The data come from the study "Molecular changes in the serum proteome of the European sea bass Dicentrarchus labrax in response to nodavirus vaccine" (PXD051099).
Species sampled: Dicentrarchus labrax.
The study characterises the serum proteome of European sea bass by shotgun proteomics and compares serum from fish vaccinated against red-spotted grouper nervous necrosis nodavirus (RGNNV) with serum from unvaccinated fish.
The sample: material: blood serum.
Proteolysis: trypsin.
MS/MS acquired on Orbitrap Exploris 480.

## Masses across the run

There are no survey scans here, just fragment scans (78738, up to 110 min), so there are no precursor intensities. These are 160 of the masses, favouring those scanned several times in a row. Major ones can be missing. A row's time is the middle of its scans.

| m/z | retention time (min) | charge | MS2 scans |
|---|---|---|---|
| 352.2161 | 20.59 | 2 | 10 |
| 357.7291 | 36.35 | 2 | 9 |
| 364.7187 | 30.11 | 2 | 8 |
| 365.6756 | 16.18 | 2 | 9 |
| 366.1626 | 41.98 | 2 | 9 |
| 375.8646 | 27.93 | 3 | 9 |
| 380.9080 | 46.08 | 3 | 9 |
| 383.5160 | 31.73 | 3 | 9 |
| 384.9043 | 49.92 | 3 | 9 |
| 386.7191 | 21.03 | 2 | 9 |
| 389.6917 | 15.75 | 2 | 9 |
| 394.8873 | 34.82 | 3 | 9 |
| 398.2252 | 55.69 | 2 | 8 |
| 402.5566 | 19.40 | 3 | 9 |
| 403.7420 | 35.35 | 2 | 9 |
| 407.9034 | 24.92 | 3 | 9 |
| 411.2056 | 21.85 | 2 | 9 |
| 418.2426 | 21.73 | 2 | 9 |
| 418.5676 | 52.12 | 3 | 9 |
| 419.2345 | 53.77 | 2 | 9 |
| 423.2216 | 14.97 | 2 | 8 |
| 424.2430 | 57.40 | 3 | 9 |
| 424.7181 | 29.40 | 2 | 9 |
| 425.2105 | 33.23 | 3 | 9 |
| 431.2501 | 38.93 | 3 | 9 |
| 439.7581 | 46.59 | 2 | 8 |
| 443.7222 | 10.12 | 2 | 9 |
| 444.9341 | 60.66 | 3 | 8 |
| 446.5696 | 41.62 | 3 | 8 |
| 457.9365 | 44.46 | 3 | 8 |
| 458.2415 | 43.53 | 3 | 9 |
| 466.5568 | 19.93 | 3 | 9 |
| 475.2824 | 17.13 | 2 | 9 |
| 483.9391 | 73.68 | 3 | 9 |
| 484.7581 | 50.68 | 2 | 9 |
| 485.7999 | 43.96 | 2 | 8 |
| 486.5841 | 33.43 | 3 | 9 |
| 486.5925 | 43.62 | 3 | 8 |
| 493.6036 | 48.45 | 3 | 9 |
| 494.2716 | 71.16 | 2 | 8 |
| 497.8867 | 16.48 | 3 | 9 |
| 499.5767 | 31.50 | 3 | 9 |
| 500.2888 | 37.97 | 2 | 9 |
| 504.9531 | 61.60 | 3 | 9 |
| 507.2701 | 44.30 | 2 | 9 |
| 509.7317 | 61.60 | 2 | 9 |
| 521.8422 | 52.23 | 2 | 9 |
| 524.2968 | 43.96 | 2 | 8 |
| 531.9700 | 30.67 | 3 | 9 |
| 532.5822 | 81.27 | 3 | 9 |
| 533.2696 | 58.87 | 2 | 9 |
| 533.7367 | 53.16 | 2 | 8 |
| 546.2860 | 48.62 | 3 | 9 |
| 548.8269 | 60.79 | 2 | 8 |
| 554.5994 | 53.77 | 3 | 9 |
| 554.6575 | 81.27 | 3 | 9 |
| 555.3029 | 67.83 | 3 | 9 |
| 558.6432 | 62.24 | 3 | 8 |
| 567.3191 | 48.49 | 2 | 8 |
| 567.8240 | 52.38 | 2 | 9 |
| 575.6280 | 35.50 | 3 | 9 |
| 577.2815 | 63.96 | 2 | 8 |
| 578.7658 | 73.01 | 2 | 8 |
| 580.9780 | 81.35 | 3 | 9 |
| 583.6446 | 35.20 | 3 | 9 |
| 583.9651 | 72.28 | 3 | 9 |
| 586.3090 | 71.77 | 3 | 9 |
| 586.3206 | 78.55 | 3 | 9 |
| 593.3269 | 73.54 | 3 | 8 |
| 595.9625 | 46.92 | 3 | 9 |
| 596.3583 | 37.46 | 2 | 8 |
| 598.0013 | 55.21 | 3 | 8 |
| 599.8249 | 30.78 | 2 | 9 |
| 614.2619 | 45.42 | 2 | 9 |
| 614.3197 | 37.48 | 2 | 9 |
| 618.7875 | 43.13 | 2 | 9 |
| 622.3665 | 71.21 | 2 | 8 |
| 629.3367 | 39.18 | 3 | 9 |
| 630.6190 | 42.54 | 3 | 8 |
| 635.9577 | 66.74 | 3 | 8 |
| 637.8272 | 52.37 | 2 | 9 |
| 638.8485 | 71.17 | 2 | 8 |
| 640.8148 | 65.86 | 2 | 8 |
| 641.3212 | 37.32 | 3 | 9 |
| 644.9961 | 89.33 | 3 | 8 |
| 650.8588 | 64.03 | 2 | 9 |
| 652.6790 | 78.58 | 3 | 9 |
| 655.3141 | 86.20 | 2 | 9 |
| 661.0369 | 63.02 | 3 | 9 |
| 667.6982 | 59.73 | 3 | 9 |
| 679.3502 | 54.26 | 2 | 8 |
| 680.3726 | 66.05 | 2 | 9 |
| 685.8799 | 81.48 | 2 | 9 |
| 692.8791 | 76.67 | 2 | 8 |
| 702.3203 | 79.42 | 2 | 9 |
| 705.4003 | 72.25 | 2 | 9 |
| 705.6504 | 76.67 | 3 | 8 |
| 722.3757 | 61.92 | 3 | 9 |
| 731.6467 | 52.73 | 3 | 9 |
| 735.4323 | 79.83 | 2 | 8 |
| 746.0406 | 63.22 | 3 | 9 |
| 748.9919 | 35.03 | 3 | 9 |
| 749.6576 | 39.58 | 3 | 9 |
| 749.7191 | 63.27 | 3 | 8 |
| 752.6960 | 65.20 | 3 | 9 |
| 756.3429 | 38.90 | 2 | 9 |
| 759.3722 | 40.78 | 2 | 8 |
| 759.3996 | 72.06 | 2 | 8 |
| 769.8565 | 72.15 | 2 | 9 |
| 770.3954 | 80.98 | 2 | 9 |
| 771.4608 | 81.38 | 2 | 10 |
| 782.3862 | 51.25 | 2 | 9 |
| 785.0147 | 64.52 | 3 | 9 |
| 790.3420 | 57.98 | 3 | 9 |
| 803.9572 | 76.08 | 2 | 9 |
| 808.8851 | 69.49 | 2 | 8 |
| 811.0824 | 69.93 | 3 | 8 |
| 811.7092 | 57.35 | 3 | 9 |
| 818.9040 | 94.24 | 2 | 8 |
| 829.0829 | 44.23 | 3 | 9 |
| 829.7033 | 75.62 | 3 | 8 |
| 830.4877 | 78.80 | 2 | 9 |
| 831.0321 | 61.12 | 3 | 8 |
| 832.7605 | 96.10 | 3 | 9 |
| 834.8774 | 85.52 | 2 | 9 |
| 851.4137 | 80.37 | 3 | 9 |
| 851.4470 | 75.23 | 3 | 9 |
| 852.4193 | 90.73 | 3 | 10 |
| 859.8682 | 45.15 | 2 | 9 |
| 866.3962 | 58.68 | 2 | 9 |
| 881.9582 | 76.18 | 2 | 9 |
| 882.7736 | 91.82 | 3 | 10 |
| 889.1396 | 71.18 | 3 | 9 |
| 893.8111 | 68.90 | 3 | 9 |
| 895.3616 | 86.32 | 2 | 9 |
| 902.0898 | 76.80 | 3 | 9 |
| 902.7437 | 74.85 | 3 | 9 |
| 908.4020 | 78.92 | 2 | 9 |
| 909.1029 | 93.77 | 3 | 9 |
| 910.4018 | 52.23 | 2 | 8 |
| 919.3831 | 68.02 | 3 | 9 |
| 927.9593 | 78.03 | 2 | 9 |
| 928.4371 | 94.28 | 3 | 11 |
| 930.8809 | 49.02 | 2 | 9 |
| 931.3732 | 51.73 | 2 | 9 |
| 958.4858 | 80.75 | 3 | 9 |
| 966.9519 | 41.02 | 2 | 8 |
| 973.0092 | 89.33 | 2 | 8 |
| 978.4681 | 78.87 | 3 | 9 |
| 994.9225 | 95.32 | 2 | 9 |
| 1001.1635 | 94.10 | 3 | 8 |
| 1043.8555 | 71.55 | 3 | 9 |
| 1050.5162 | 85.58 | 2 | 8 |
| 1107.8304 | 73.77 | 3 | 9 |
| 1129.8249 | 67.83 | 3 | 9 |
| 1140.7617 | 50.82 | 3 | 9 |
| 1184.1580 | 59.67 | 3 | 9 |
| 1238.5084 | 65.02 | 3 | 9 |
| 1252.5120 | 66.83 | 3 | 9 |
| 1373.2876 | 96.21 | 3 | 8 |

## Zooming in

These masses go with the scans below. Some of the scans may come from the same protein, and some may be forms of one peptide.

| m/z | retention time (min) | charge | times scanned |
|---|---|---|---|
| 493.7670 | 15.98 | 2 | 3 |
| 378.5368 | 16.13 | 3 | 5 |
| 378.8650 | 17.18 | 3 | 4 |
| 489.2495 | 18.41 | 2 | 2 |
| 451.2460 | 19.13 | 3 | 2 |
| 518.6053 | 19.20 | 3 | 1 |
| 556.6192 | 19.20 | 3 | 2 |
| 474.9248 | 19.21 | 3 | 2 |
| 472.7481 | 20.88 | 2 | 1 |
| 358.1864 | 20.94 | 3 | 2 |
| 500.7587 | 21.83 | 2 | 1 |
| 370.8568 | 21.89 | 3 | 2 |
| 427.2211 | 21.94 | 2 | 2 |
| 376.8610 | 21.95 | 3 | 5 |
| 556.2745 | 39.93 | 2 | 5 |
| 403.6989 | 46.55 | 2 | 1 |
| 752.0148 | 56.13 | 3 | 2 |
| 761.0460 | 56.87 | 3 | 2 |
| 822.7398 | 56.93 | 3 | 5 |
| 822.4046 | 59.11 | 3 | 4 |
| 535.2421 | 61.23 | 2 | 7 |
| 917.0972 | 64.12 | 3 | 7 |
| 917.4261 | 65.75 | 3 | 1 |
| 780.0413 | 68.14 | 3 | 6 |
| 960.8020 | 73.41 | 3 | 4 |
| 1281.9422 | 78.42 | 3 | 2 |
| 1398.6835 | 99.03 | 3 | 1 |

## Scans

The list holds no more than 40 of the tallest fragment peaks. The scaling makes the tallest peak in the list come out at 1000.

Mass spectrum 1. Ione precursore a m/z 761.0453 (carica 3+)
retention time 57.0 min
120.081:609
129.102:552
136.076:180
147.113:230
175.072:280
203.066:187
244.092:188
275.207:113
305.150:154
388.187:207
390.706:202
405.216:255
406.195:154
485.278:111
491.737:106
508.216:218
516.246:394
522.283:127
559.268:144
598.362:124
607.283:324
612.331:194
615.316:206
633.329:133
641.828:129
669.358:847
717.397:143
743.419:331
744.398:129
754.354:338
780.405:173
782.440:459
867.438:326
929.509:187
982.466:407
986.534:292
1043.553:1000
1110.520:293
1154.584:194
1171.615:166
Ions assigned: imm(F) at 120.081 | y1-H2O at 129.102 | imm(Y) at 136.076 | y1 at 147.113 | a2 at 175.072 | b2 at 203.066 | DQ internal at 244.092 | y2 at 275.207 | FIGS internal at 405.216 | b9++ at 491.737 | b5 at 508.216 | y10++ at 522.283 | b6 at 607.283 | y5 at 612.331 | y12-NH3++ at 641.828 | y6 at 669.358 | b7 at 754.354 | y7 at 782.440 | b8 at 867.438 | y8 at 929.509 | b9 at 982.466 | y9 at 986.534 | y10 at 1043.553 | b10 at 1110.520 | y11-NH3 at 1154.584 | y11 at 1171.615
Suggested sequence: DSPAHVFLDQQGGFIGSSYKK
Match confidence: confident, 99%
Runners-up: none close

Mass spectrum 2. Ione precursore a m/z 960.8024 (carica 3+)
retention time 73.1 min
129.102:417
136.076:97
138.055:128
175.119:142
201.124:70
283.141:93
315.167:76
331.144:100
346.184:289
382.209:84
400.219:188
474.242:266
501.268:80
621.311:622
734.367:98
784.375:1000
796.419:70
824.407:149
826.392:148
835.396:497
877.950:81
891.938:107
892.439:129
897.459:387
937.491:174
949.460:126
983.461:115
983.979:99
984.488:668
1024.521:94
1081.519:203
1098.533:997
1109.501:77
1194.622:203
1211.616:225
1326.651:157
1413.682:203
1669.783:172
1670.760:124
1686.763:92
Ions assigned: imm(Y) at 136.076 | y1 at 175.119 | VT internal at 201.124 | b3-H2O at 283.141 | INS internal at 315.167 | y3 at 346.184 | b4-H2O at 382.209 | b4 at 400.219 | y4 at 474.242 | b5 at 501.268 | y5 at 621.311 | b14++ at 734.367 | y6 at 784.375 | b7 at 824.407 | b16-H2O++ at 826.392 | b16++ at 835.396 | b17++ at 891.938 | b17++ M+1 at 892.439 | y7 at 897.459 | b8 at 937.491 | b19-H2O++ at 983.461 | y8 at 984.488 | b9 at 1024.521 | y9 at 1098.533 | b11 at 1194.622 | y10 at 1211.616 | y11 at 1326.651 | y12 at 1413.682 | b16 at 1669.783 | y15 at 1686.763
Suggested sequence: GDKVTWHLSGLGSESDINSLYFQGNR
Match confidence: confident, 99%
Runners-up: none close

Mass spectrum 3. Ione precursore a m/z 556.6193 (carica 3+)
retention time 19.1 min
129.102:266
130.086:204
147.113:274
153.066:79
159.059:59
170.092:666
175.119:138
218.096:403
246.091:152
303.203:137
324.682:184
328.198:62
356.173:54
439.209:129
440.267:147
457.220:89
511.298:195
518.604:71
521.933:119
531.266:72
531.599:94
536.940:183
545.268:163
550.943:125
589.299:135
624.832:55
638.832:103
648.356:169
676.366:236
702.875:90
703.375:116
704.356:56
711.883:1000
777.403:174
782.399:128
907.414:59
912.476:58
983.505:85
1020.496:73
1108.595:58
Ions assigned: y1-H2O at 129.102 | y1-NH3 at 130.086 | y1 at 147.113 | a2 at 218.096 | b2 at 246.091 | y3 at 303.203 | y6++ at 324.682 | y5 at 511.298 | y14+++ at 518.604 | p-NH3+++ at 550.943 | y6 at 648.356 | y12++ at 676.366 | y13-H2O++ at 702.875 | y13-NH3++ at 703.375 | y13++ at 711.883 | y14++ at 777.403 | b8 at 907.414 | b9 at 1020.496 | y10 at 1108.595
Suggested sequence: NMASRPYSIHAHGVK
Match confidence: confident, 99%
Runners-up: none close

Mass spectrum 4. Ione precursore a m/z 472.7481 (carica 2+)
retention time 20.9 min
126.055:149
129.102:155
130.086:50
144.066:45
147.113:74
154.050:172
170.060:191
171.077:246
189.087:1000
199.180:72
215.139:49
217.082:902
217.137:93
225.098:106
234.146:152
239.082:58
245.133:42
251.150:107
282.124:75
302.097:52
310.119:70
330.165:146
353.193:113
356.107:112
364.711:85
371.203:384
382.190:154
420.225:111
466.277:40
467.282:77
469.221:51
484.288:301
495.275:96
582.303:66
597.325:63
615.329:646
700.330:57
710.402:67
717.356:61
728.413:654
Ions assigned: y1-H2O at 129.102 | y1-NH3 at 130.086 | y1 at 147.113 | a2 at 189.087 | b2 at 217.082 | IM-CO internal at 217.137 | HS internal at 225.098 | y2 at 234.146 | IM internal at 245.133 | LH internal at 251.150 | b3 at 330.165 | y3-H2O at 353.193 | y6++ at 364.711 | y3 at 371.203 | MLH internal at 382.190 | y7-H2O++ at 420.225 | y4-H2O at 466.277 | MLHS internal at 469.221 | y4 at 484.288 | IMLH internal at 495.275 | y5 at 615.329 | y6-H2O at 710.402 | y6 at 728.413
Suggested sequence: SEIMLHSK
Match confidence: confident, 99%
Runners-up: none close

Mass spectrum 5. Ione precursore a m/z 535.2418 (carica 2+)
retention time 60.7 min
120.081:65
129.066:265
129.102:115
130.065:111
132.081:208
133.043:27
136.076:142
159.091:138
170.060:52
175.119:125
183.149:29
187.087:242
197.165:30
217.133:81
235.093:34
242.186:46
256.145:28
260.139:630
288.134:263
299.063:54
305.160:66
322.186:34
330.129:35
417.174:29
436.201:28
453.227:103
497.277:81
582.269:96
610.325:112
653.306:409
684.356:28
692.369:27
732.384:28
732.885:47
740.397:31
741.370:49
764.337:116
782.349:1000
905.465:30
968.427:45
Ions assigned: imm(F) at 120.081 | imm(W) at 159.091 | y1 at 175.119 | a2 at 260.139 | b2 at 288.134 | y2-NH3 at 305.160 | y2 at 322.186 | EAE internal at 330.129 | b3 at 417.174 | y3-NH3 at 436.201 | y3 at 453.227 | y4 at 582.269 | y5 at 653.306 | y6-H2O at 764.337 | y6 at 782.349 | y7 at 968.427
Suggested sequence: TWEAEMFR
Match confidence: confident, 99%
Runners-up: none close

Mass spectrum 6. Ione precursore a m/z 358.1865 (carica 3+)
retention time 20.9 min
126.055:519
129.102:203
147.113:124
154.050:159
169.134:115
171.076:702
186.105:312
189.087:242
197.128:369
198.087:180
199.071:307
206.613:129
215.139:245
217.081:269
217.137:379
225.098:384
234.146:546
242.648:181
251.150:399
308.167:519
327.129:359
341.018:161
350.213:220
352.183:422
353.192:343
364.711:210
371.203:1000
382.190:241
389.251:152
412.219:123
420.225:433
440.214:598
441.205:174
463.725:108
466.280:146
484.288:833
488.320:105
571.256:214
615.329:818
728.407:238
Relative to scan 4, the neutral mass is about 128.06 Da heavier. Shared peaks include scan 4's y1, y2, y3, y4, y5, y6 and y6++.
Ions assigned: y1-H2O at 129.102 | y1 at 147.113 | y3++ at 186.105 | SE-CO internal at 189.087 | b2-H2O at 198.087 | b2-NH3 at 199.071 | SE internal at 217.081 | HS internal at 225.098 | y2 at 234.146 | y4++ at 242.648 | LH internal at 251.150 | y5++ at 308.167 | b3-H2O at 327.129 | p-H2O+++ at 352.183 | y3-H2O at 353.192 | y6++ at 364.711 | y3 at 371.203 | MLH internal at 382.190 | y7-H2O++ at 420.225 | b4-H2O at 440.214 | b8++ at 463.725 | y4-H2O at 466.280 | y4 at 484.288 | b5-H2O at 571.256 | y5 at 615.329 | y6 at 728.407
Suggested sequence: QSEIMLHSK
Match confidence: confident, 99%
Runners-up: none close

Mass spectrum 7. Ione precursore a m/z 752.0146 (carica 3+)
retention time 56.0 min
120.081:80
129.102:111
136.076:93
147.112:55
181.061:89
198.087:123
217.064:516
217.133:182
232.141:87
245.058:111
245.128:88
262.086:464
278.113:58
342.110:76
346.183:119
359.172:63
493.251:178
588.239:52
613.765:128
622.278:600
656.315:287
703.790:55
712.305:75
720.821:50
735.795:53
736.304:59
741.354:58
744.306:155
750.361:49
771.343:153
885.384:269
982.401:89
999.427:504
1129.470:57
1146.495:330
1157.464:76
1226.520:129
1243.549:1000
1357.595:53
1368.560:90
Ions assigned: y1-H2O at 129.102 | y1 at 147.112 | y9++ at 493.251 | y7 at 741.354
Suggested sequence: TADMEHLGIM[Oxidation]GPMIHADVGDK
Match confidence: doubtful, 30%
Runners-up: TADMEHLGIMGPM[Oxidation]IHADVGDK (doubtful, 15%); TADM[Oxidation]EHLGIMGPMIHADVGDK (doubtful, 10%)
Probably co-isolated: M[Oxidation]NPFNNDYFNGR (2+, m/z 752.82): y2 at 232.141 | b2 at 262.086 | y3 at 346.183 | y5 at 656.315 | y6 at 771.343 | y7 at 885.384 | y8 at 999.427 | y9 at 1146.495 | y10 at 1243.549 | y11 at 1357.595

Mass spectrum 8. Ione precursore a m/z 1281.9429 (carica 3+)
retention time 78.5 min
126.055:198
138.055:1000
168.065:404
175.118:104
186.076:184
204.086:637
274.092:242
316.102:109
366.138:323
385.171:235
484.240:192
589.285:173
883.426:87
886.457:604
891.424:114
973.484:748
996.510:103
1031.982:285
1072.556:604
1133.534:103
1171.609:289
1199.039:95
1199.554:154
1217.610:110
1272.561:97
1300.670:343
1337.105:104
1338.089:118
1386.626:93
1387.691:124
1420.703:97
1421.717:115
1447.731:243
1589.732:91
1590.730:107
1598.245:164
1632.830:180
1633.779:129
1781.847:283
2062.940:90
Ions assigned: y1 at 175.118 | b4-H2O at 385.171 | b5-H2O at 484.240 | y4 at 589.285 | b8 at 883.426 | y7 at 886.457 | b16++ at 891.424 | y8 at 973.484 | b9 at 996.510 | y18++ at 1031.982 | y9 at 1072.556 | y10 at 1171.609 | b22++ at 1199.039 | b23++ at 1272.561 | y11 at 1300.670 | b24++ at 1337.105 | b25++ at 1386.626 | b13 at 1420.703 | b13 M+1 at 1421.717 | y12 at 1447.731 | y28-NH3++ at 1589.732 | y28++ at 1598.245 | y14 at 1632.830 | b16 at 1781.847 | y18 at 2062.940
Suggested sequence: DSISVFPHISHTVTMEPDSMGQFEVVSPTVNHYR
Match confidence: fairly confident, 90%
Runners-up: none close

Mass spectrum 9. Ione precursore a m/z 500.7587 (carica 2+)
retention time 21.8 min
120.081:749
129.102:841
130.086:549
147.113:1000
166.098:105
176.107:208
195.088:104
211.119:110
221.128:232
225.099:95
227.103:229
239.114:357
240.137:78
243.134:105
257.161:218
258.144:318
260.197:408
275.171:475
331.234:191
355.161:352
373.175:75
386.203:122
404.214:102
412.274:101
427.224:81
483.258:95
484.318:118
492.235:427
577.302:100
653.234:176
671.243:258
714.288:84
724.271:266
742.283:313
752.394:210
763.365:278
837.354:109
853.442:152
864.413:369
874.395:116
Ions assigned: imm(F) at 120.081 | y1-H2O at 129.102 | y1-NH3 at 130.086 | y1 at 147.113 | a2 at 221.128 | y7++ at 427.224 | y6 at 752.394 | y7 at 853.442
Suggested sequence: FTNDKFTK
Match confidence: leaning, 65%
Runners-up: none close

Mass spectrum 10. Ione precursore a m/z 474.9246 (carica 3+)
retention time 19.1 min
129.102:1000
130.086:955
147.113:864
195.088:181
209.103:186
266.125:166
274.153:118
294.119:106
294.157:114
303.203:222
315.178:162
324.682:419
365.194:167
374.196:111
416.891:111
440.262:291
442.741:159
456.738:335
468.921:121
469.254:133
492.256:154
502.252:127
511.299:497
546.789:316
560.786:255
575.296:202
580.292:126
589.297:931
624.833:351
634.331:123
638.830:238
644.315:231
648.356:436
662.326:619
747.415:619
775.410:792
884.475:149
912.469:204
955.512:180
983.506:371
Compared with scan 3, the neutral mass is about 245.08 Da lighter. Shared peaks include scan 3's y1, y3, y5, y6 and y6++. Moved by the same mass: scan 3's b8 to 662.326 (b6 here), b9 to 775.410 (b7 here).
Ions assigned: y1-H2O at 129.102 | y1-NH3 at 130.086 | y1 at 147.113 | HG internal at 195.088 | HA internal at 209.103 | AHG internal at 266.125 | HGV internal at 294.157 | y3 at 303.203 | b3 at 315.178 | y6++ at 324.682 | AHGV internal at 365.194 | y4 at 440.262 | b8++ at 456.738 | p-H2O+++ at 468.921 | p-NH3+++ at 469.254 | b9++ at 492.256 | y5 at 511.299 | b10++ at 560.786 | b5 at 575.296 | b11-H2O++ at 580.292 | b11++ at 589.297 | a6 at 634.331 | b12++ at 638.830 | b6-H2O at 644.315 | y6 at 648.356 | b6 at 662.326 | a7 at 747.415 | b7 at 775.410 | a8 at 884.475 | b8 at 912.469 | a9 at 955.512 | b9 at 983.506
Suggested sequence: ASRPYSIHAHGVK
Match confidence: confident, 99%
Runners-up: none close

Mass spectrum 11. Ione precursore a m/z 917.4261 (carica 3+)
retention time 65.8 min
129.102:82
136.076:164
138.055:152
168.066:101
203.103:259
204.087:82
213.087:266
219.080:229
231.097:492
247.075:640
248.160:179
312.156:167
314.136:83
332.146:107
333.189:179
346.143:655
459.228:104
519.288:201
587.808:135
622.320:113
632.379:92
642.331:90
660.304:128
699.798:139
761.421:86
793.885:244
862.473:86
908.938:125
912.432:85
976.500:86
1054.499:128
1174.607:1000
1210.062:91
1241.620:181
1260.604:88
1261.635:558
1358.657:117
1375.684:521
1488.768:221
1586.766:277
Ions assigned: y1-H2O at 129.102 | imm(Y) at 136.076 | a2 at 203.103 | b2-H2O at 213.087 | b2 at 231.097 | y2 at 248.160 | PDV internal at 312.156 | b3-H2O at 314.136 | b3 at 332.146 | y13++ at 793.885 | y15++ at 908.938 | y17++ at 1054.499 | y20++ at 1210.062 | y9 at 1260.604 | y13 at 1586.766
Suggested sequence: TETPDVYQTQ[Deamidated]PGATHTYYWYVTK
Match confidence: leaning, 75%
Runners-up: TETPDVYQ[Deamidated]TQPGATHTYYWYVTK (doubtful, 10%)

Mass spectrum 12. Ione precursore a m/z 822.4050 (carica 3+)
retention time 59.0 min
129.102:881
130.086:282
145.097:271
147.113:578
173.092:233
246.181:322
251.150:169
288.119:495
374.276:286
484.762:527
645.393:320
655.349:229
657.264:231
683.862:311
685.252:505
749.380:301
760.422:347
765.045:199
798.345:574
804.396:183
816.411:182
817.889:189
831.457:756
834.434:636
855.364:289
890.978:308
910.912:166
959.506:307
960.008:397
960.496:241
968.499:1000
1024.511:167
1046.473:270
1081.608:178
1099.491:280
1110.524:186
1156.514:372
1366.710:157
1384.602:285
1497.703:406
Ions assigned: y1-H2O at 129.102 | y1-NH3 at 130.086 | a2 at 145.097 | y1 at 147.113 | b2 at 173.092 | y2 at 246.181 | HL internal at 251.150 | b3 at 288.119 | y3 at 374.276 | y9++ at 484.762 | y6 at 645.393 | y12++ at 655.349 | y13++ at 683.862 | y14++ at 749.380 | y7 at 760.422 | y21+++ at 765.045 | b7 at 798.345 | y8 at 831.457 | y16++ at 834.434 | b8 at 855.364 | y17++ at 890.978 | b17++ at 910.912 | y18++ at 959.506 | y18++ M+1 at 960.008 | b20++ at 1046.473 | y10 at 1081.608 | b10 at 1099.491 | b21++ at 1110.524 | b11 at 1156.514 | y13 at 1366.710 | b13 at 1384.602 | b14 at 1497.703
Suggested sequence: TADMEHLGIMGPMIHADVGDKVK
Match confidence: confident, 99%
Runners-up: none close

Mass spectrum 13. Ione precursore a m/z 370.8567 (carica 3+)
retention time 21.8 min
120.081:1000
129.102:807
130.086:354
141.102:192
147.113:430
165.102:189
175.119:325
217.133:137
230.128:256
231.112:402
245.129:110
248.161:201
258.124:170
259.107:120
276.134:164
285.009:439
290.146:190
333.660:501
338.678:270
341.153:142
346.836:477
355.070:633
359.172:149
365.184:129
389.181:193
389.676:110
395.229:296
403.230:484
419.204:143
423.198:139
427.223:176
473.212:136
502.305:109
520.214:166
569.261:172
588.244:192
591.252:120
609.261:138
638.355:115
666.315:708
Ions assigned: imm(F) at 120.081 | y1-H2O at 129.102 | y1-NH3 at 130.086 | y1 at 147.113 | y2 at 248.161 | b2-H2O at 258.124 | b2-NH3 at 259.107 | b2 at 276.134 | b3 at 359.172 | p-NH3+++ at 365.184 | y3 at 395.229 | b7-H2O++ at 423.198 | b4 at 473.212 | b5 at 588.244 | y5 at 638.355
Suggested sequence: QFT[Dehydrated]NDKFTK
Match confidence: leaning, 70%
Runners-up: QFTND[Dehydrated]KFTK (doubtful, 10%)

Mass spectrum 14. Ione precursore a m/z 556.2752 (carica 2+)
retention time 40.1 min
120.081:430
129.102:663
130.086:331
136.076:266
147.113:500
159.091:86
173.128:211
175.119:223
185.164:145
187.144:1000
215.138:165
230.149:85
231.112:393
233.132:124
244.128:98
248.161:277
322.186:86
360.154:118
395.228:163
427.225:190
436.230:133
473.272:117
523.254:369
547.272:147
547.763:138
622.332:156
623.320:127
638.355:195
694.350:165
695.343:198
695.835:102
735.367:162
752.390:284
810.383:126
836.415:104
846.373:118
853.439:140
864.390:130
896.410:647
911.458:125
Ions assigned: imm(F) at 120.081 | y1-H2O at 129.102 | y1-NH3 at 130.086 | y1 at 147.113 | y2-H2O at 230.149 | a2 at 231.112 | DK internal at 244.128 | y2 at 248.161 | b3 at 360.154 | y3 at 395.228 | y7++ at 427.225 | p-H2O++ at 547.272 | p-NH3++ at 547.763 | y5 at 638.355 | y6-NH3 at 735.367 | y6 at 752.390 | y7-NH3 at 836.415 | b7-H2O at 846.373 | y7 at 853.439 | b7 at 864.390
Suggested sequence: [Gln->pyro-Glu]-QFTNDKFTK
Match confidence: confident, 99%
Runners-up: none close

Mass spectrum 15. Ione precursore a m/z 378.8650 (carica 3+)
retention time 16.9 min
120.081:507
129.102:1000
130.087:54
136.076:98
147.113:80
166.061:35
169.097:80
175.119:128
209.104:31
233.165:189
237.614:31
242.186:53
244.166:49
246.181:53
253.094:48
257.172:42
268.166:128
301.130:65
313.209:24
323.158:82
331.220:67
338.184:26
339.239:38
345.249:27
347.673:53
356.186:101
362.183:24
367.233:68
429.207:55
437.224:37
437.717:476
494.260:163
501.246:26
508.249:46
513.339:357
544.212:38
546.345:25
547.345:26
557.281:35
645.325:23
Ions assigned: imm(F) at 120.081 | imm(Y) at 136.076 | y1 at 175.119 | a2 at 233.165 | YH internal at 301.130 | y2-H2O at 313.209 | y2 at 331.220 | y5-NH3++ at 347.673 | y5++ at 356.186 | y6-NH3++ at 429.207 | y6++ at 437.717 | y7++ at 494.260 | YHQN[Deamidated] internal at 544.212 | y4-NH3 at 557.281
Suggested sequence: FIYHQN[Deamidated]RR
Match confidence: fairly confident, 85%
Runners-up: FIYHQ[Deamidated]NRR (doubtful, 10%)

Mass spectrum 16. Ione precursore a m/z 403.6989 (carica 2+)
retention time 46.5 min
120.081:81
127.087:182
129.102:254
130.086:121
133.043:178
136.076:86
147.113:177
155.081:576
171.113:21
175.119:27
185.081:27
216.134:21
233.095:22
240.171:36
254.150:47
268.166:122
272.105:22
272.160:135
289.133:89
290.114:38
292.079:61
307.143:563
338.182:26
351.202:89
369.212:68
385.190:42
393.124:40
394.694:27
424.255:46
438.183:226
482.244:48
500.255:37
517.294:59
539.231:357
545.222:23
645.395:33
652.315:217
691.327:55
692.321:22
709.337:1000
Ions assigned: a2 at 127.087 | y1-H2O at 129.102 | y1-NH3 at 130.086 | imm(C(cam)) at 133.043 | y1 at 147.113 | b2 at 155.081 | GL internal at 171.113 | TM internal at 233.095 | a3 at 240.171 | GLT-H2O internal at 254.150 | b3 at 268.166 | GLT internal at 272.160 | y2-H2O at 289.133 | y2-NH3 at 290.114 | MC[Carbamidomethyl] internal at 292.079 | y2 at 307.143 | b4-H2O at 351.202 | b4 at 369.212 | TMC[Carbamidomethyl] internal at 393.124 | p-H2O++ at 394.694 | y3 at 438.183 | b5-H2O at 482.244 | b5 at 500.255 | y4 at 539.231 | y5 at 652.315 | y6-H2O at 691.327 | y6 at 709.337
Suggested sequence: PGLTMC[Carbamidomethyl]K
Match confidence: confident, 99%
Runners-up: none close

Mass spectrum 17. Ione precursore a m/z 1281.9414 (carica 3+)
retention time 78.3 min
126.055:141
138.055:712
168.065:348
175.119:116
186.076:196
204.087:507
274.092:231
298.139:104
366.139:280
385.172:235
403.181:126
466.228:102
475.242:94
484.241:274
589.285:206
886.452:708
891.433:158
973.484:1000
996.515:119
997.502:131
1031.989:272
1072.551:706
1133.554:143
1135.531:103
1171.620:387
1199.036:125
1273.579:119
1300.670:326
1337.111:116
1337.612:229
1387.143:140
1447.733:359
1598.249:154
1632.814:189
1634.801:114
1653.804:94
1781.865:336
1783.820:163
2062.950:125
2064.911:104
The same precursor as scan 8 and at about the same time. Recurring here: that scan's y9, y10, y11, y12, y14, y18, y18++ and y28++.
Ions assigned: y1 at 175.119 | b3-H2O at 298.139 | b4-H2O at 385.172 | b4 at 403.181 | y3 at 475.242 | b5-H2O at 484.241 | y4 at 589.285 | y7 at 886.452 | b16++ at 891.433 | y8 at 973.484 | b9 at 996.515 | y18++ at 1031.989 | y9 at 1072.551 | y10 at 1171.620 | b22++ at 1199.036 | y11 at 1300.670 | b24++ at 1337.111 | b24++ M+1 at 1337.612 | y12 at 1447.733 | y28++ at 1598.249 | y14 at 1632.814 | b15-H2O at 1634.801 | b16 at 1781.865 | y18 at 2062.950
Suggested sequence: DSISVFPHISHTVTMEPDSMGQFEVVSPTVNHYR
Match confidence: fairly confident, 90%
Runners-up: none close

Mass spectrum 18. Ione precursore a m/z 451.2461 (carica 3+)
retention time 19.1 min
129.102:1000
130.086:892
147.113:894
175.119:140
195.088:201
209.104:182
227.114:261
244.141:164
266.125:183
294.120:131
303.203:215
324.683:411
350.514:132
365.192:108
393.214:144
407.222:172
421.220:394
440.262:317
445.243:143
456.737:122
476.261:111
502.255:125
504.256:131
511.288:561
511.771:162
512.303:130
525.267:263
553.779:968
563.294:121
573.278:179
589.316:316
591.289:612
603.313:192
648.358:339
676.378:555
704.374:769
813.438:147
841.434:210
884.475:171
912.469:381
Relative to scan 10, this peptide measures about 71.04 Da lighter. Recurring here: that scan's y1, y3, y4, y6 and y6++. Moved by the same mass: that scan's b3 to 244.141 (b2 here), b5 to 504.256 (b4 here), b6 to 591.289 (b5 here), b7 to 704.374 (b6 here), b8 to 841.434 (b7 here).
Ions assigned: y1-H2O at 129.102 | y1-NH3 at 130.086 | y1 at 147.113 | HG internal at 195.088 | HA internal at 209.104 | b2-NH3 at 227.114 | b2 at 244.141 | AHG internal at 266.125 | y3 at 303.203 | y6++ at 324.683 | AHGV internal at 365.192 | b7++ at 421.220 | y4 at 440.262 | p-H2O+++ at 445.243 | b8++ at 456.737 | a4 at 476.261 | b4 at 504.256 | b9++ at 525.267 | b10++ at 553.779 | a5 at 563.294 | b5-H2O at 573.278 | b5 at 591.289 | b11++ at 603.313 | y6 at 648.358 | a6 at 676.378 | b6 at 704.374 | a7 at 813.438 | b7 at 841.434 | a8 at 884.475 | b8 at 912.469
Suggested sequence: SRPYSIHAHGVK
Match confidence: confident, 99%
Runners-up: none close

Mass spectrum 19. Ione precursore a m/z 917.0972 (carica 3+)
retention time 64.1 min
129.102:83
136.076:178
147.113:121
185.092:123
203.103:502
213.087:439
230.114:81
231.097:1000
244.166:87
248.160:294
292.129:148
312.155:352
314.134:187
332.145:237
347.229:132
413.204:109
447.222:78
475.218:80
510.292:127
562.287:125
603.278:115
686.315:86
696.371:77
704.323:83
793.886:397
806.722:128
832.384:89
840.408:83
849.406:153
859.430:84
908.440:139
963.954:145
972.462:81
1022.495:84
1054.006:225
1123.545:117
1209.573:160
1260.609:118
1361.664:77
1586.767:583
Ions assigned: y1-H2O at 129.102 | imm(Y) at 136.076 | y1 at 147.113 | a2 at 203.103 | b2-H2O at 213.087 | QT internal at 230.114 | b2 at 231.097 | y2 at 248.160 | YQ internal at 292.129 | PDV internal at 312.155 | b3-H2O at 314.134 | b3 at 332.145 | y3 at 347.229 | TPDV internal at 413.204 | PDVY internal at 475.218 | y4 at 510.292 | PDVYQ internal at 603.278 | y5 at 696.371 | PDVYQT internal at 704.323 | y13++ at 793.886 | y20+++ at 806.722 | y14-NH3++ at 849.406 | y6 at 859.430 | y15++ at 908.440 | y16-NH3++ at 963.954 | y16++ at 972.462 | y7 at 1022.495 | y17++ at 1054.006 | y8 at 1123.545 | y20++ at 1209.573 | y9 at 1260.609 | y13 at 1586.767
Suggested sequence: TETPDVYQTQPGATHTYYWYVTK
Match confidence: confident, 99%
Runners-up: none close

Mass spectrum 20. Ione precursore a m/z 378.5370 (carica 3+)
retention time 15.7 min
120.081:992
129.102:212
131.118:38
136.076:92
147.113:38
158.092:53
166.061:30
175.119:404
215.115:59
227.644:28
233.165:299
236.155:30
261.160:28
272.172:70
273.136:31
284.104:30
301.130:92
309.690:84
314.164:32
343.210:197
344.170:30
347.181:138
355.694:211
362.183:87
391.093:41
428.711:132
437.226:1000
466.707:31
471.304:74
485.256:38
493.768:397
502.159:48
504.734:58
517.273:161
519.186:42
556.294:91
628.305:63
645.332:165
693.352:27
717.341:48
Against scan 15, the neutral mass is about 0.98 Da lighter. Shared peaks include scan 15's y1. Moved by the same mass, divided by the ion's charge: that scan's y5++ to 355.694, y6++ to 437.226, y7++ to 493.768.
Ions assigned: imm(F) at 120.081 | imm(Y) at 136.076 | y1-NH3 at 158.092 | y1 at 175.119 | a2 at 233.165 | b2 at 261.160 | YH-CO internal at 273.136 | YH internal at 301.130 | y5-NH3++ at 347.181 | y5++ at 355.694 | y6-NH3++ at 428.711 | y6++ at 437.226 | y7-NH3++ at 485.256 | y7++ at 493.768 | y4-NH3 at 556.294 | y5-NH3 at 693.352
Suggested sequence: FIYHQNRR
Match confidence: confident, 99%
Runners-up: none close

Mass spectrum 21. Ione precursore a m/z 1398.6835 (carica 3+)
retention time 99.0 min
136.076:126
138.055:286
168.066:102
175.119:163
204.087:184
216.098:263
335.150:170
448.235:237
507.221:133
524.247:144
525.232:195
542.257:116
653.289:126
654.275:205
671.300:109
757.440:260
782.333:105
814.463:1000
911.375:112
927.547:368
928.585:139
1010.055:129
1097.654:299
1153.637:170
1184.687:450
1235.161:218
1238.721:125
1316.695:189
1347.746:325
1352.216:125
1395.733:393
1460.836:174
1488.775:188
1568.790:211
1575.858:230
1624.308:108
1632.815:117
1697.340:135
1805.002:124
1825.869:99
Ions assigned: imm(Y) at 136.076 | y1 at 175.119 | b2 at 216.098 | y2 at 335.150 | y3 at 448.235 | b6-H2O at 524.247 | b6-NH3 at 525.232 | b6 at 542.257 | b7-H2O at 653.289 | b7-NH3 at 654.275 | b7 at 671.300 | y6 at 757.440 | b8-NH3 at 782.333 | y7 at 814.463 | b9-NH3 at 911.375 | y8 at 927.547 | y18++ at 1010.055 | y10 at 1097.654 | y21++ at 1153.637 | y11 at 1184.687 | y22++ at 1235.161 | y23++ at 1316.695 | y12 at 1347.746 | y24++ at 1352.216 | y25++ at 1395.733 | y13 at 1460.836 | y27++ at 1488.775 | y28++ at 1568.790 | y14 at 1575.858 | y29-NH3++ at 1624.308 | y29++ at 1632.815 | y30++ at 1697.340 | y16 at 1805.002
Suggested sequence: NTGPTAEQEQC[Carbamidomethyl]SVSAYYSTVDVTKDLYSGLIGPLVIC[Carbamidomethyl]R via the M+2 peak
Match confidence: confident, 99%
Runners-up: none close

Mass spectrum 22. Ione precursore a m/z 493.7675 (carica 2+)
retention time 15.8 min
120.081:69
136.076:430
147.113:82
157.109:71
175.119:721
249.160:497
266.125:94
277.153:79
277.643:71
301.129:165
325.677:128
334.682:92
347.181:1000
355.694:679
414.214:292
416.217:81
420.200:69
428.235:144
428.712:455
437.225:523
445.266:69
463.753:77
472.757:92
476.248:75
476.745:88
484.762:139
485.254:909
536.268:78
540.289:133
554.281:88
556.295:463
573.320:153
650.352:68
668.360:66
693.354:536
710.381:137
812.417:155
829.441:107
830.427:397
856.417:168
Relative to scan 20, this peptide measures about 147.07 Da lighter. Recurring here: that scan's y1, y5++ and y6++.
Ions assigned: imm(Y) at 136.076 | y1-H2O at 157.109 | y1 at 175.119 | a2 at 249.160 | HQ internal at 266.125 | b2 at 277.153 | YH internal at 301.129 | y5-NH3++ at 347.181 | y5++ at 355.694 | b3 at 414.214 | y3-NH3 at 428.235 | y6-NH3++ at 428.712 | y6++ at 437.225 | y3 at 445.266 | p-H2O++ at 484.762 | p-NH3++ at 485.254 | HQNR internal at 536.268 | y4-NH3 at 556.295 | y4 at 573.320 | y5-NH3 at 693.354 | y5 at 710.381 | b6 at 812.417 | y6-NH3 at 856.417
Suggested sequence: IYHQNRR
Match confidence: confident, 98%
Runners-up: none close

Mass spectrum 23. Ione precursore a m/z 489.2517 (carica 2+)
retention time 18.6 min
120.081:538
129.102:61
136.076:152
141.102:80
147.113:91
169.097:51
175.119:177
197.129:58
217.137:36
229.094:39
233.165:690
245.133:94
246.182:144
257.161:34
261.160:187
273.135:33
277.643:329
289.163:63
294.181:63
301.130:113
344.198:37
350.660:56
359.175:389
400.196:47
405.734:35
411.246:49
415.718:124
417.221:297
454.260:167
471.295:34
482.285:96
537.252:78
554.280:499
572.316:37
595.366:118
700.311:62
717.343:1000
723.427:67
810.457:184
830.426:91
Relative to scan 20, this peptide measures about 156.10 Da lighter. The peaks in common include that scan's b2 and y1. Shifted by that mass, divided by the ion's charge: that scan's y5++ to 277.643 (y4++ here), y6++ to 359.175 (y5++ here), y7++ to 415.718 (y6++ here).
Ions assigned: imm(F) at 120.081 | imm(Y) at 136.076 | y1 at 175.119 | a2 at 233.165 | b2 at 261.160 | YH-CO internal at 273.135 | y4++ at 277.643 | y2 at 289.163 | YH internal at 301.130 | y5-NH3++ at 350.660 | y5++ at 359.175 | y3-NH3 at 400.196 | y6++ at 415.718 | y3 at 417.221 | y4-NH3 at 537.252 | y4 at 554.280 | y5-NH3 at 700.311 | y5 at 717.343 | y6 at 830.426
Suggested sequence: FIYHQNR
Match confidence: confident, 99%
Runners-up: none close

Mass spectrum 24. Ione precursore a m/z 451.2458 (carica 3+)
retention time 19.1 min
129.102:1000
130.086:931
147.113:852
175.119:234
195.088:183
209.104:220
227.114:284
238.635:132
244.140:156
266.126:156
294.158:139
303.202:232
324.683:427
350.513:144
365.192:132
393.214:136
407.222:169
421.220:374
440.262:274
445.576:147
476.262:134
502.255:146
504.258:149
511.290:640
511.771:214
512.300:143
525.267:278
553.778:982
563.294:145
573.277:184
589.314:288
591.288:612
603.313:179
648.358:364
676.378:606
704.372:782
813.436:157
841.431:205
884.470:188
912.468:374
Same precursor as scan 18 and at about the same time. The peaks in common include scan 18's b9++, b10++, b11++, y1, y3, y4, y6 and y6++.
Ions assigned: y1-H2O at 129.102 | y1-NH3 at 130.086 | y1 at 147.113 | HG internal at 195.088 | HA internal at 209.104 | b2-NH3 at 227.114 | b2 at 244.140 | AHG internal at 266.126 | HGV internal at 294.158 | y3 at 303.202 | y6++ at 324.683 | AHGV internal at 365.192 | b7++ at 421.220 | y4 at 440.262 | a4 at 476.262 | b4 at 504.258 | b9++ at 525.267 | b10++ at 553.778 | a5 at 563.294 | b5-H2O at 573.277 | b5 at 591.288 | b11++ at 603.313 | y6 at 648.358 | a6 at 676.378 | b6 at 704.372 | a7 at 813.436 | b7 at 841.431 | a8 at 884.470 | b8 at 912.468
Suggested sequence: SRPYSIHAHGVK
Match confidence: confident, 99%
Runners-up: none close

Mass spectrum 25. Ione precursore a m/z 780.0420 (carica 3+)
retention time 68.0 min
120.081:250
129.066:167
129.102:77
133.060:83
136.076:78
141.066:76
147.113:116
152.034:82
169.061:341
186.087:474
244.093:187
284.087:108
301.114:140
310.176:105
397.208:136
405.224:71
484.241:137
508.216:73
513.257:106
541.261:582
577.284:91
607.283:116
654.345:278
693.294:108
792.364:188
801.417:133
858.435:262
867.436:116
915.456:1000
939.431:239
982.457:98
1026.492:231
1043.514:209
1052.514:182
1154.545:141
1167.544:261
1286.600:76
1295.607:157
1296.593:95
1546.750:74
Ions assigned: imm(F) at 120.081 | y1-H2O at 129.102 | imm(Y) at 136.076 | y1 at 147.113 | b2-NH3 at 169.061 | b2 at 186.087 | QD internal at 244.093 | b3-NH3 at 284.087 | b3 at 301.114 | y2 at 310.176 | y3 at 397.208 | PAHV internal at 405.224 | y4 at 484.241 | y10-H2O++ at 513.257 | y5 at 541.261 | y11-H2O++ at 577.284 | y6 at 654.345 | b7 at 693.294 | b8 at 792.364 | y7 at 801.417 | y8 at 858.435 | y9 at 915.456 | b9 at 939.431 | y10-NH3 at 1026.492 | y10 at 1043.514 | b10 at 1052.514 | y11-NH3 at 1154.545 | b11 at 1167.544 | y12 at 1286.600 | b12 at 1295.607 | y14 at 1546.750
Suggested sequence: GQDSPAHVFLDQQGGFIGSSYK
Match confidence: confident, 99%
Runners-up: none close

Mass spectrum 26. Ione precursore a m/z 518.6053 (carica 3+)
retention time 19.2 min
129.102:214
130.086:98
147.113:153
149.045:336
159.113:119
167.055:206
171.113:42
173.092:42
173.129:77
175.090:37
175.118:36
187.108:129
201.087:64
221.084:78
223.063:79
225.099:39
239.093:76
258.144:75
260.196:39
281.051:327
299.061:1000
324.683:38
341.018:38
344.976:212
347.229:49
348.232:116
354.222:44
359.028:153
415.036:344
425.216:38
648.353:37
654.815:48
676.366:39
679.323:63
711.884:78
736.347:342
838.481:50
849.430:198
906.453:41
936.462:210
Compared with scan 3, the neutral mass is about 114.04 Da lighter. The peaks in common include that scan's y1, y6, y6++, y12++ and y13++. Moved by the same mass: that scan's b9 to 906.453 (b8 here).
Ions assigned: y1-H2O at 129.102 | y1-NH3 at 130.086 | y1 at 147.113 | a2 at 175.090 | y6++ at 324.683 | y6 at 648.353 | b12++ at 654.815 | y12++ at 676.366 | y13++ at 711.884 | b8 at 906.453
Suggested sequence: MASRPYSIHAHGVK
Match confidence: fairly confident, 90%
Runners-up: none close

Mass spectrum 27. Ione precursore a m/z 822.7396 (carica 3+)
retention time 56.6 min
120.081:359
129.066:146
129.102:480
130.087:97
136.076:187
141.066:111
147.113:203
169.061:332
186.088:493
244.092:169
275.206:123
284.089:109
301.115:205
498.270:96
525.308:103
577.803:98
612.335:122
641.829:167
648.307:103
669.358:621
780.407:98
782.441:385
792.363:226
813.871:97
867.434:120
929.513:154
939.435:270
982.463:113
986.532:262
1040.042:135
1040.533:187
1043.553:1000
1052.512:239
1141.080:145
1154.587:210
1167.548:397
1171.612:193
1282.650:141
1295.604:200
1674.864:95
Relative to scan 25, the neutral mass is about 128.09 Da heavier. Shared peaks include scan 25's b2, b3, b8, b9, b10, b11, b12 and y1. Moved by the same mass: scan 25's y3 to 525.308 (y4 here), y4 to 612.335 (y5 here), y5 to 669.358 (y6 here), y6 to 782.441 (y7 here), y7 to 929.513 (y8 here).
Ions assigned: imm(F) at 120.081 | y1-H2O at 129.102 | y1-NH3 at 130.087 | imm(Y) at 136.076 | y1 at 147.113 | b2-NH3 at 169.061 | b2 at 186.088 | QD internal at 244.092 | y2 at 275.206 | b3-NH3 at 284.089 | b3 at 301.115 | y4 at 525.308 | y11-NH3++ at 577.803 | y5 at 612.335 | y12-NH3++ at 641.829 | b12++ at 648.307 | y6 at 669.358 | y7 at 782.441 | b8 at 792.363 | y8 at 929.513 | b9 at 939.435 | y9 at 986.532 | y19++ at 1040.042 | y10 at 1043.553 | b10 at 1052.512 | y21++ at 1141.080 | y11-NH3 at 1154.587 | b11 at 1167.548 | y11 at 1171.612 | y12-NH3 at 1282.650 | b12 at 1295.604 | y15 at 1674.864
Suggested sequence: GQDSPAHVFLDQQGGFIGSSYKK
Match confidence: confident, 99%
Runners-up: none close

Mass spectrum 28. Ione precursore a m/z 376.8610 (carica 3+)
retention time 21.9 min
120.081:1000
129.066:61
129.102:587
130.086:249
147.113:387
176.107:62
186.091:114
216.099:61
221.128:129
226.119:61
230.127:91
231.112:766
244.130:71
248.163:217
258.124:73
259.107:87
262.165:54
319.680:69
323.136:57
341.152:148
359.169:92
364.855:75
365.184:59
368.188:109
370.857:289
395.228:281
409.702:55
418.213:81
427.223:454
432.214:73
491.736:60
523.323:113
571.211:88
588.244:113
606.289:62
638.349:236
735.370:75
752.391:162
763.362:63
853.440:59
Compared with scan 14, this peptide measures about 17.03 Da heavier. Shared peaks include that scan's y1, y2, y3, y5, y6, y7 and y7++.
Ions assigned: imm(F) at 120.081 | y1-H2O at 129.102 | y1-NH3 at 130.086 | y1 at 147.113 | TN internal at 216.099 | DK internal at 244.130 | y2 at 248.163 | b2-H2O at 258.124 | b2-NH3 at 259.107 | y4++ at 262.165 | y5++ at 319.680 | b3-H2O at 359.169 | y6-NH3++ at 368.188 | p-H2O+++ at 370.857 | y3 at 395.228 | y7++ at 427.223 | b8++ at 491.736 | y4 at 523.323 | b5-H2O at 588.244 | y5 at 638.349 | y6-NH3 at 735.370 | y6 at 752.391 | y7 at 853.440
Suggested sequence: QFTNDKFTK
Match confidence: confident, 99%
Runners-up: none close

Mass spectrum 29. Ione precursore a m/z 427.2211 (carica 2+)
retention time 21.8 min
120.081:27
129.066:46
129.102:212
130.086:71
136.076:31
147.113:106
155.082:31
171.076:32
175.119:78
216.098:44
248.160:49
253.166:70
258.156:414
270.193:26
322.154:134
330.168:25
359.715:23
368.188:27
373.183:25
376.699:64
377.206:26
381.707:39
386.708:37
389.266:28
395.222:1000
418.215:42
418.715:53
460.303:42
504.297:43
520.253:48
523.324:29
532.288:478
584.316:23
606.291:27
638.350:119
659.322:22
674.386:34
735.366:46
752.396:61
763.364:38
Relative to scan 28, this peptide measures about 275.13 Da lighter. The peaks in common include that scan's y1, y2, y4, y5 and y6.
Ions assigned: imm(F) at 120.081 | y1-H2O at 129.102 | y1-NH3 at 130.086 | y1 at 147.113 | b2 at 216.098 | y2 at 248.160 | y6-NH3++ at 368.188 | y6++ at 376.699 | p-H2O++ at 418.215 | p-NH3++ at 418.715 | y4 at 523.324 | b5 at 606.291 | y5 at 638.350 | y6-NH3 at 735.366 | y6 at 752.396
Suggested sequence: TNDKFTK
Match confidence: fairly confident, 90%
Runners-up: none close

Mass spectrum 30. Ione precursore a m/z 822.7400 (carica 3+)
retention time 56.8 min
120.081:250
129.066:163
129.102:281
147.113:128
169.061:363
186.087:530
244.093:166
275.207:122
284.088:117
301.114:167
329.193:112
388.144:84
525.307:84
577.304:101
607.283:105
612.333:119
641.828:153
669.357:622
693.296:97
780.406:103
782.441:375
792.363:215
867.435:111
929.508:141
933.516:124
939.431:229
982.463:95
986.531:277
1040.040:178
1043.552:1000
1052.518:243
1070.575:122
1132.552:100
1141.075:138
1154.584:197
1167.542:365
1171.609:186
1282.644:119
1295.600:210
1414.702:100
The same precursor as scan 27 and at about the same time. Shared peaks include scan 27's y6, y7, y8, y9, y10, y11, y19++ and y21++.
Ions assigned: imm(F) at 120.081 | y1-H2O at 129.102 | y1 at 147.113 | b2-NH3 at 169.061 | b2 at 186.087 | QD internal at 244.093 | y2 at 275.207 | b3-NH3 at 284.088 | b3 at 301.114 | b4 at 388.144 | y4 at 525.307 | y11-H2O++ at 577.304 | y5 at 612.333 | y12-NH3++ at 641.828 | y6 at 669.357 | b7 at 693.296 | y7 at 782.441 | b8 at 792.363 | y8 at 929.508 | b9 at 939.431 | y9 at 986.531 | y19++ at 1040.040 | y10 at 1043.552 | b10 at 1052.518 | y21-NH3++ at 1132.552 | y21++ at 1141.075 | y11-NH3 at 1154.584 | b11 at 1167.542 | y11 at 1171.609 | y12-NH3 at 1282.644 | b12 at 1295.600 | y13 at 1414.702
Suggested sequence: GQDSPAHVFLDQQGGFIGSSYKK
Match confidence: confident, 99%
Runners-up: none close

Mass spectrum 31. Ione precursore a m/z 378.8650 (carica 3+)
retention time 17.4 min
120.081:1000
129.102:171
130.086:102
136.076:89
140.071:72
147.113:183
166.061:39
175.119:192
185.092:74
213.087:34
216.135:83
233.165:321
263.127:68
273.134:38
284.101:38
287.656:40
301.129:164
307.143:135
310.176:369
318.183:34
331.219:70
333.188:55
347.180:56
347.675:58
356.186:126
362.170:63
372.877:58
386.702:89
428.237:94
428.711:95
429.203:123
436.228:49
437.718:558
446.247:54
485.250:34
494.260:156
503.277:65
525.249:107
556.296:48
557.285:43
Same precursor as scan 15. Recurring here: that scan's y1, y2, y5++, y6++ and y7++.
Ions assigned: imm(F) at 120.081 | imm(Y) at 136.076 | y1 at 175.119 | a2 at 233.165 | YH-CO internal at 273.134 | y4++ at 287.656 | YH internal at 301.129 | y2 at 331.219 | y5-NH3++ at 347.675 | y5++ at 356.186 | y3-H2O at 428.237 | y6-NH3++ at 429.203 | y6++ at 437.718 | y3 at 446.247 | y7++ at 494.260 | y4-H2O at 556.296
Suggested sequence: FIYHQN[Deamidated]RR
Match confidence: leaning, 75%
Runners-up: FIYHQ[Deamidated]NRR (doubtful, 20%)

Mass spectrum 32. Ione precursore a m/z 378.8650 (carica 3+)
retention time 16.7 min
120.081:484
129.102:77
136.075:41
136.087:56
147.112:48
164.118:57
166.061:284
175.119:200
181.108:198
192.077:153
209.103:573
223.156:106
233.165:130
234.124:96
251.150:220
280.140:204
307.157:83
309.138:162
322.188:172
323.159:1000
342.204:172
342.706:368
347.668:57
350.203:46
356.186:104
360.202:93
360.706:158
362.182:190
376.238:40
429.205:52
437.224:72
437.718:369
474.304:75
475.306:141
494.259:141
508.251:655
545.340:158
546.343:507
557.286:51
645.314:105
The same precursor as scan 15 and at about the same time. A modification may sit on another residue here, which would move the fragments between the two sites. Recurring here: scan 15's y1, y5++, y6++ and y7++.
Ions assigned: imm(F) at 120.081 | imm(Y) at 136.075 | y1 at 175.119 | a2 at 233.165 | y5-NH3++ at 347.668 | y5++ at 356.186 | y6-NH3++ at 429.205 | y6++ at 437.718 | y7++ at 494.259 | y4-NH3 at 557.286
Suggested sequence: FIYHQ[Deamidated]NRR
Match confidence: tentative, 50%
Runners-up: FIYHQN[Deamidated]RR (tentative, 45%)

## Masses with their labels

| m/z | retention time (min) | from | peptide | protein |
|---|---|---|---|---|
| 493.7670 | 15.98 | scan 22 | IYHQNRR | Hephaestin (A0A8C4EKL5) |
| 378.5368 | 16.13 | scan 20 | FIYHQNRR | Hephaestin (A0A8C4EKL5) |
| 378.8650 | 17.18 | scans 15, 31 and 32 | FIYHQN[Deamidated]RR (site uncertain) | Hephaestin (A0A8C4EKL5) |
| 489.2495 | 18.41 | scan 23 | FIYHQNR | Hephaestin (A0A8C4EKL5) |
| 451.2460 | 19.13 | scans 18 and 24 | SRPYSIHAHGVK | Hephaestin (A0A8C4EKL5) |
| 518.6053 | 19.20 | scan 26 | MASRPYSIHAHGVK | Hephaestin (A0A8C4EKL5) |
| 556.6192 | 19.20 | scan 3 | NMASRPYSIHAHGVK | Hephaestin (A0A8C4EKL5) |
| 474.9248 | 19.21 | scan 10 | ASRPYSIHAHGVK | Hephaestin (A0A8C4EKL5) |
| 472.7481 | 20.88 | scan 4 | SEIMLHSK | Hephaestin (A0A8C4EKL5) |
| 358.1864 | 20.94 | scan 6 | QSEIMLHSK | Hephaestin (A0A8C4EKL5) |
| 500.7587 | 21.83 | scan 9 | FTNDKFTK (uncertain) | Hephaestin (A0A8C4EKL5), if the peptide is right |
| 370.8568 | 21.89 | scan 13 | QFT[Dehydrated]NDKFTK (uncertain) | Hephaestin (A0A8C4EKL5), if the peptide is right |
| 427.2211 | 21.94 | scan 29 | TNDKFTK | Hephaestin (A0A8C4EKL5) |
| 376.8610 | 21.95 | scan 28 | QFTNDKFTK | Hephaestin (A0A8C4EKL5) |
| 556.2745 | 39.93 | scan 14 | [Gln->pyro-Glu]-QFTNDKFTK | Hephaestin (A0A8C4EKL5) |
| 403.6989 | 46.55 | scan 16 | PGLTMC[Carbamidomethyl]K | Hephaestin (A0A8C4EKL5) |
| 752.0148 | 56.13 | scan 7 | TADMEHLGIM[Oxidation]GPMIHADVGDK (only a guess) | Hephaestin (A0A8C4EKL5), if the peptide is right |
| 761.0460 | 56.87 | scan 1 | DSPAHVFLDQQGGFIGSSYKK | Hephaestin (A0A8C4EKL5) |
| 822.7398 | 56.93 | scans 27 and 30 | GQDSPAHVFLDQQGGFIGSSYKK | Hephaestin (A0A8C4EKL5) |
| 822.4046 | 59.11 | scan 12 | TADMEHLGIMGPMIHADVGDKVK | Hephaestin (A0A8C4EKL5) |
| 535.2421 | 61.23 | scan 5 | TWEAEMFR | Hephaestin (A0A8C4EKL5) |
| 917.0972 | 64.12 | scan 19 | TETPDVYQTQPGATHTYYWYVTK | Hephaestin (A0A8C4EKL5) |
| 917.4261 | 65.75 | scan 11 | TETPDVYQTQ[Deamidated]PGATHTYYWYVTK (site uncertain) | Hephaestin (A0A8C4EKL5) |
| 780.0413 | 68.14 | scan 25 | GQDSPAHVFLDQQGGFIGSSYK | Hephaestin (A0A8C4EKL5) |
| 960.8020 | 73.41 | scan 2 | GDKVTWHLSGLGSESDINSLYFQGNR | Hephaestin (A0A8C4EKL5) |
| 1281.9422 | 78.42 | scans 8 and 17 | DSISVFPHISHTVTMEPDSMGQFEVVSPTVNHYR | Hephaestin (A0A8C4EKL5) |
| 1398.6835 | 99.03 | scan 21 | NTGPTAEQEQC[Carbamidomethyl]SVSAYYSTVDVTKDLYSGLIGPLVIC[Carbamidomethyl]R via the M+2 peak | Hephaestin (A0A8C4EKL5) |

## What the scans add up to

- Scans 1, 2, 3, 4, 5, 6, 8, 10, 11, 12, 14, 15, 16, 17, 18, 19, 20, 21, 22, 23, 24, 25, 26, 27, 28, 29, 30, 31 and 32: 21 peptides of Hephaestin (cp, A0A8C4EKL5). These scans cover residues 637-711, 729-737, 755-785, 790-798, 803-825 and 830-905 of its 1073 residues. Scans 7, 9 and 13 may belong here too.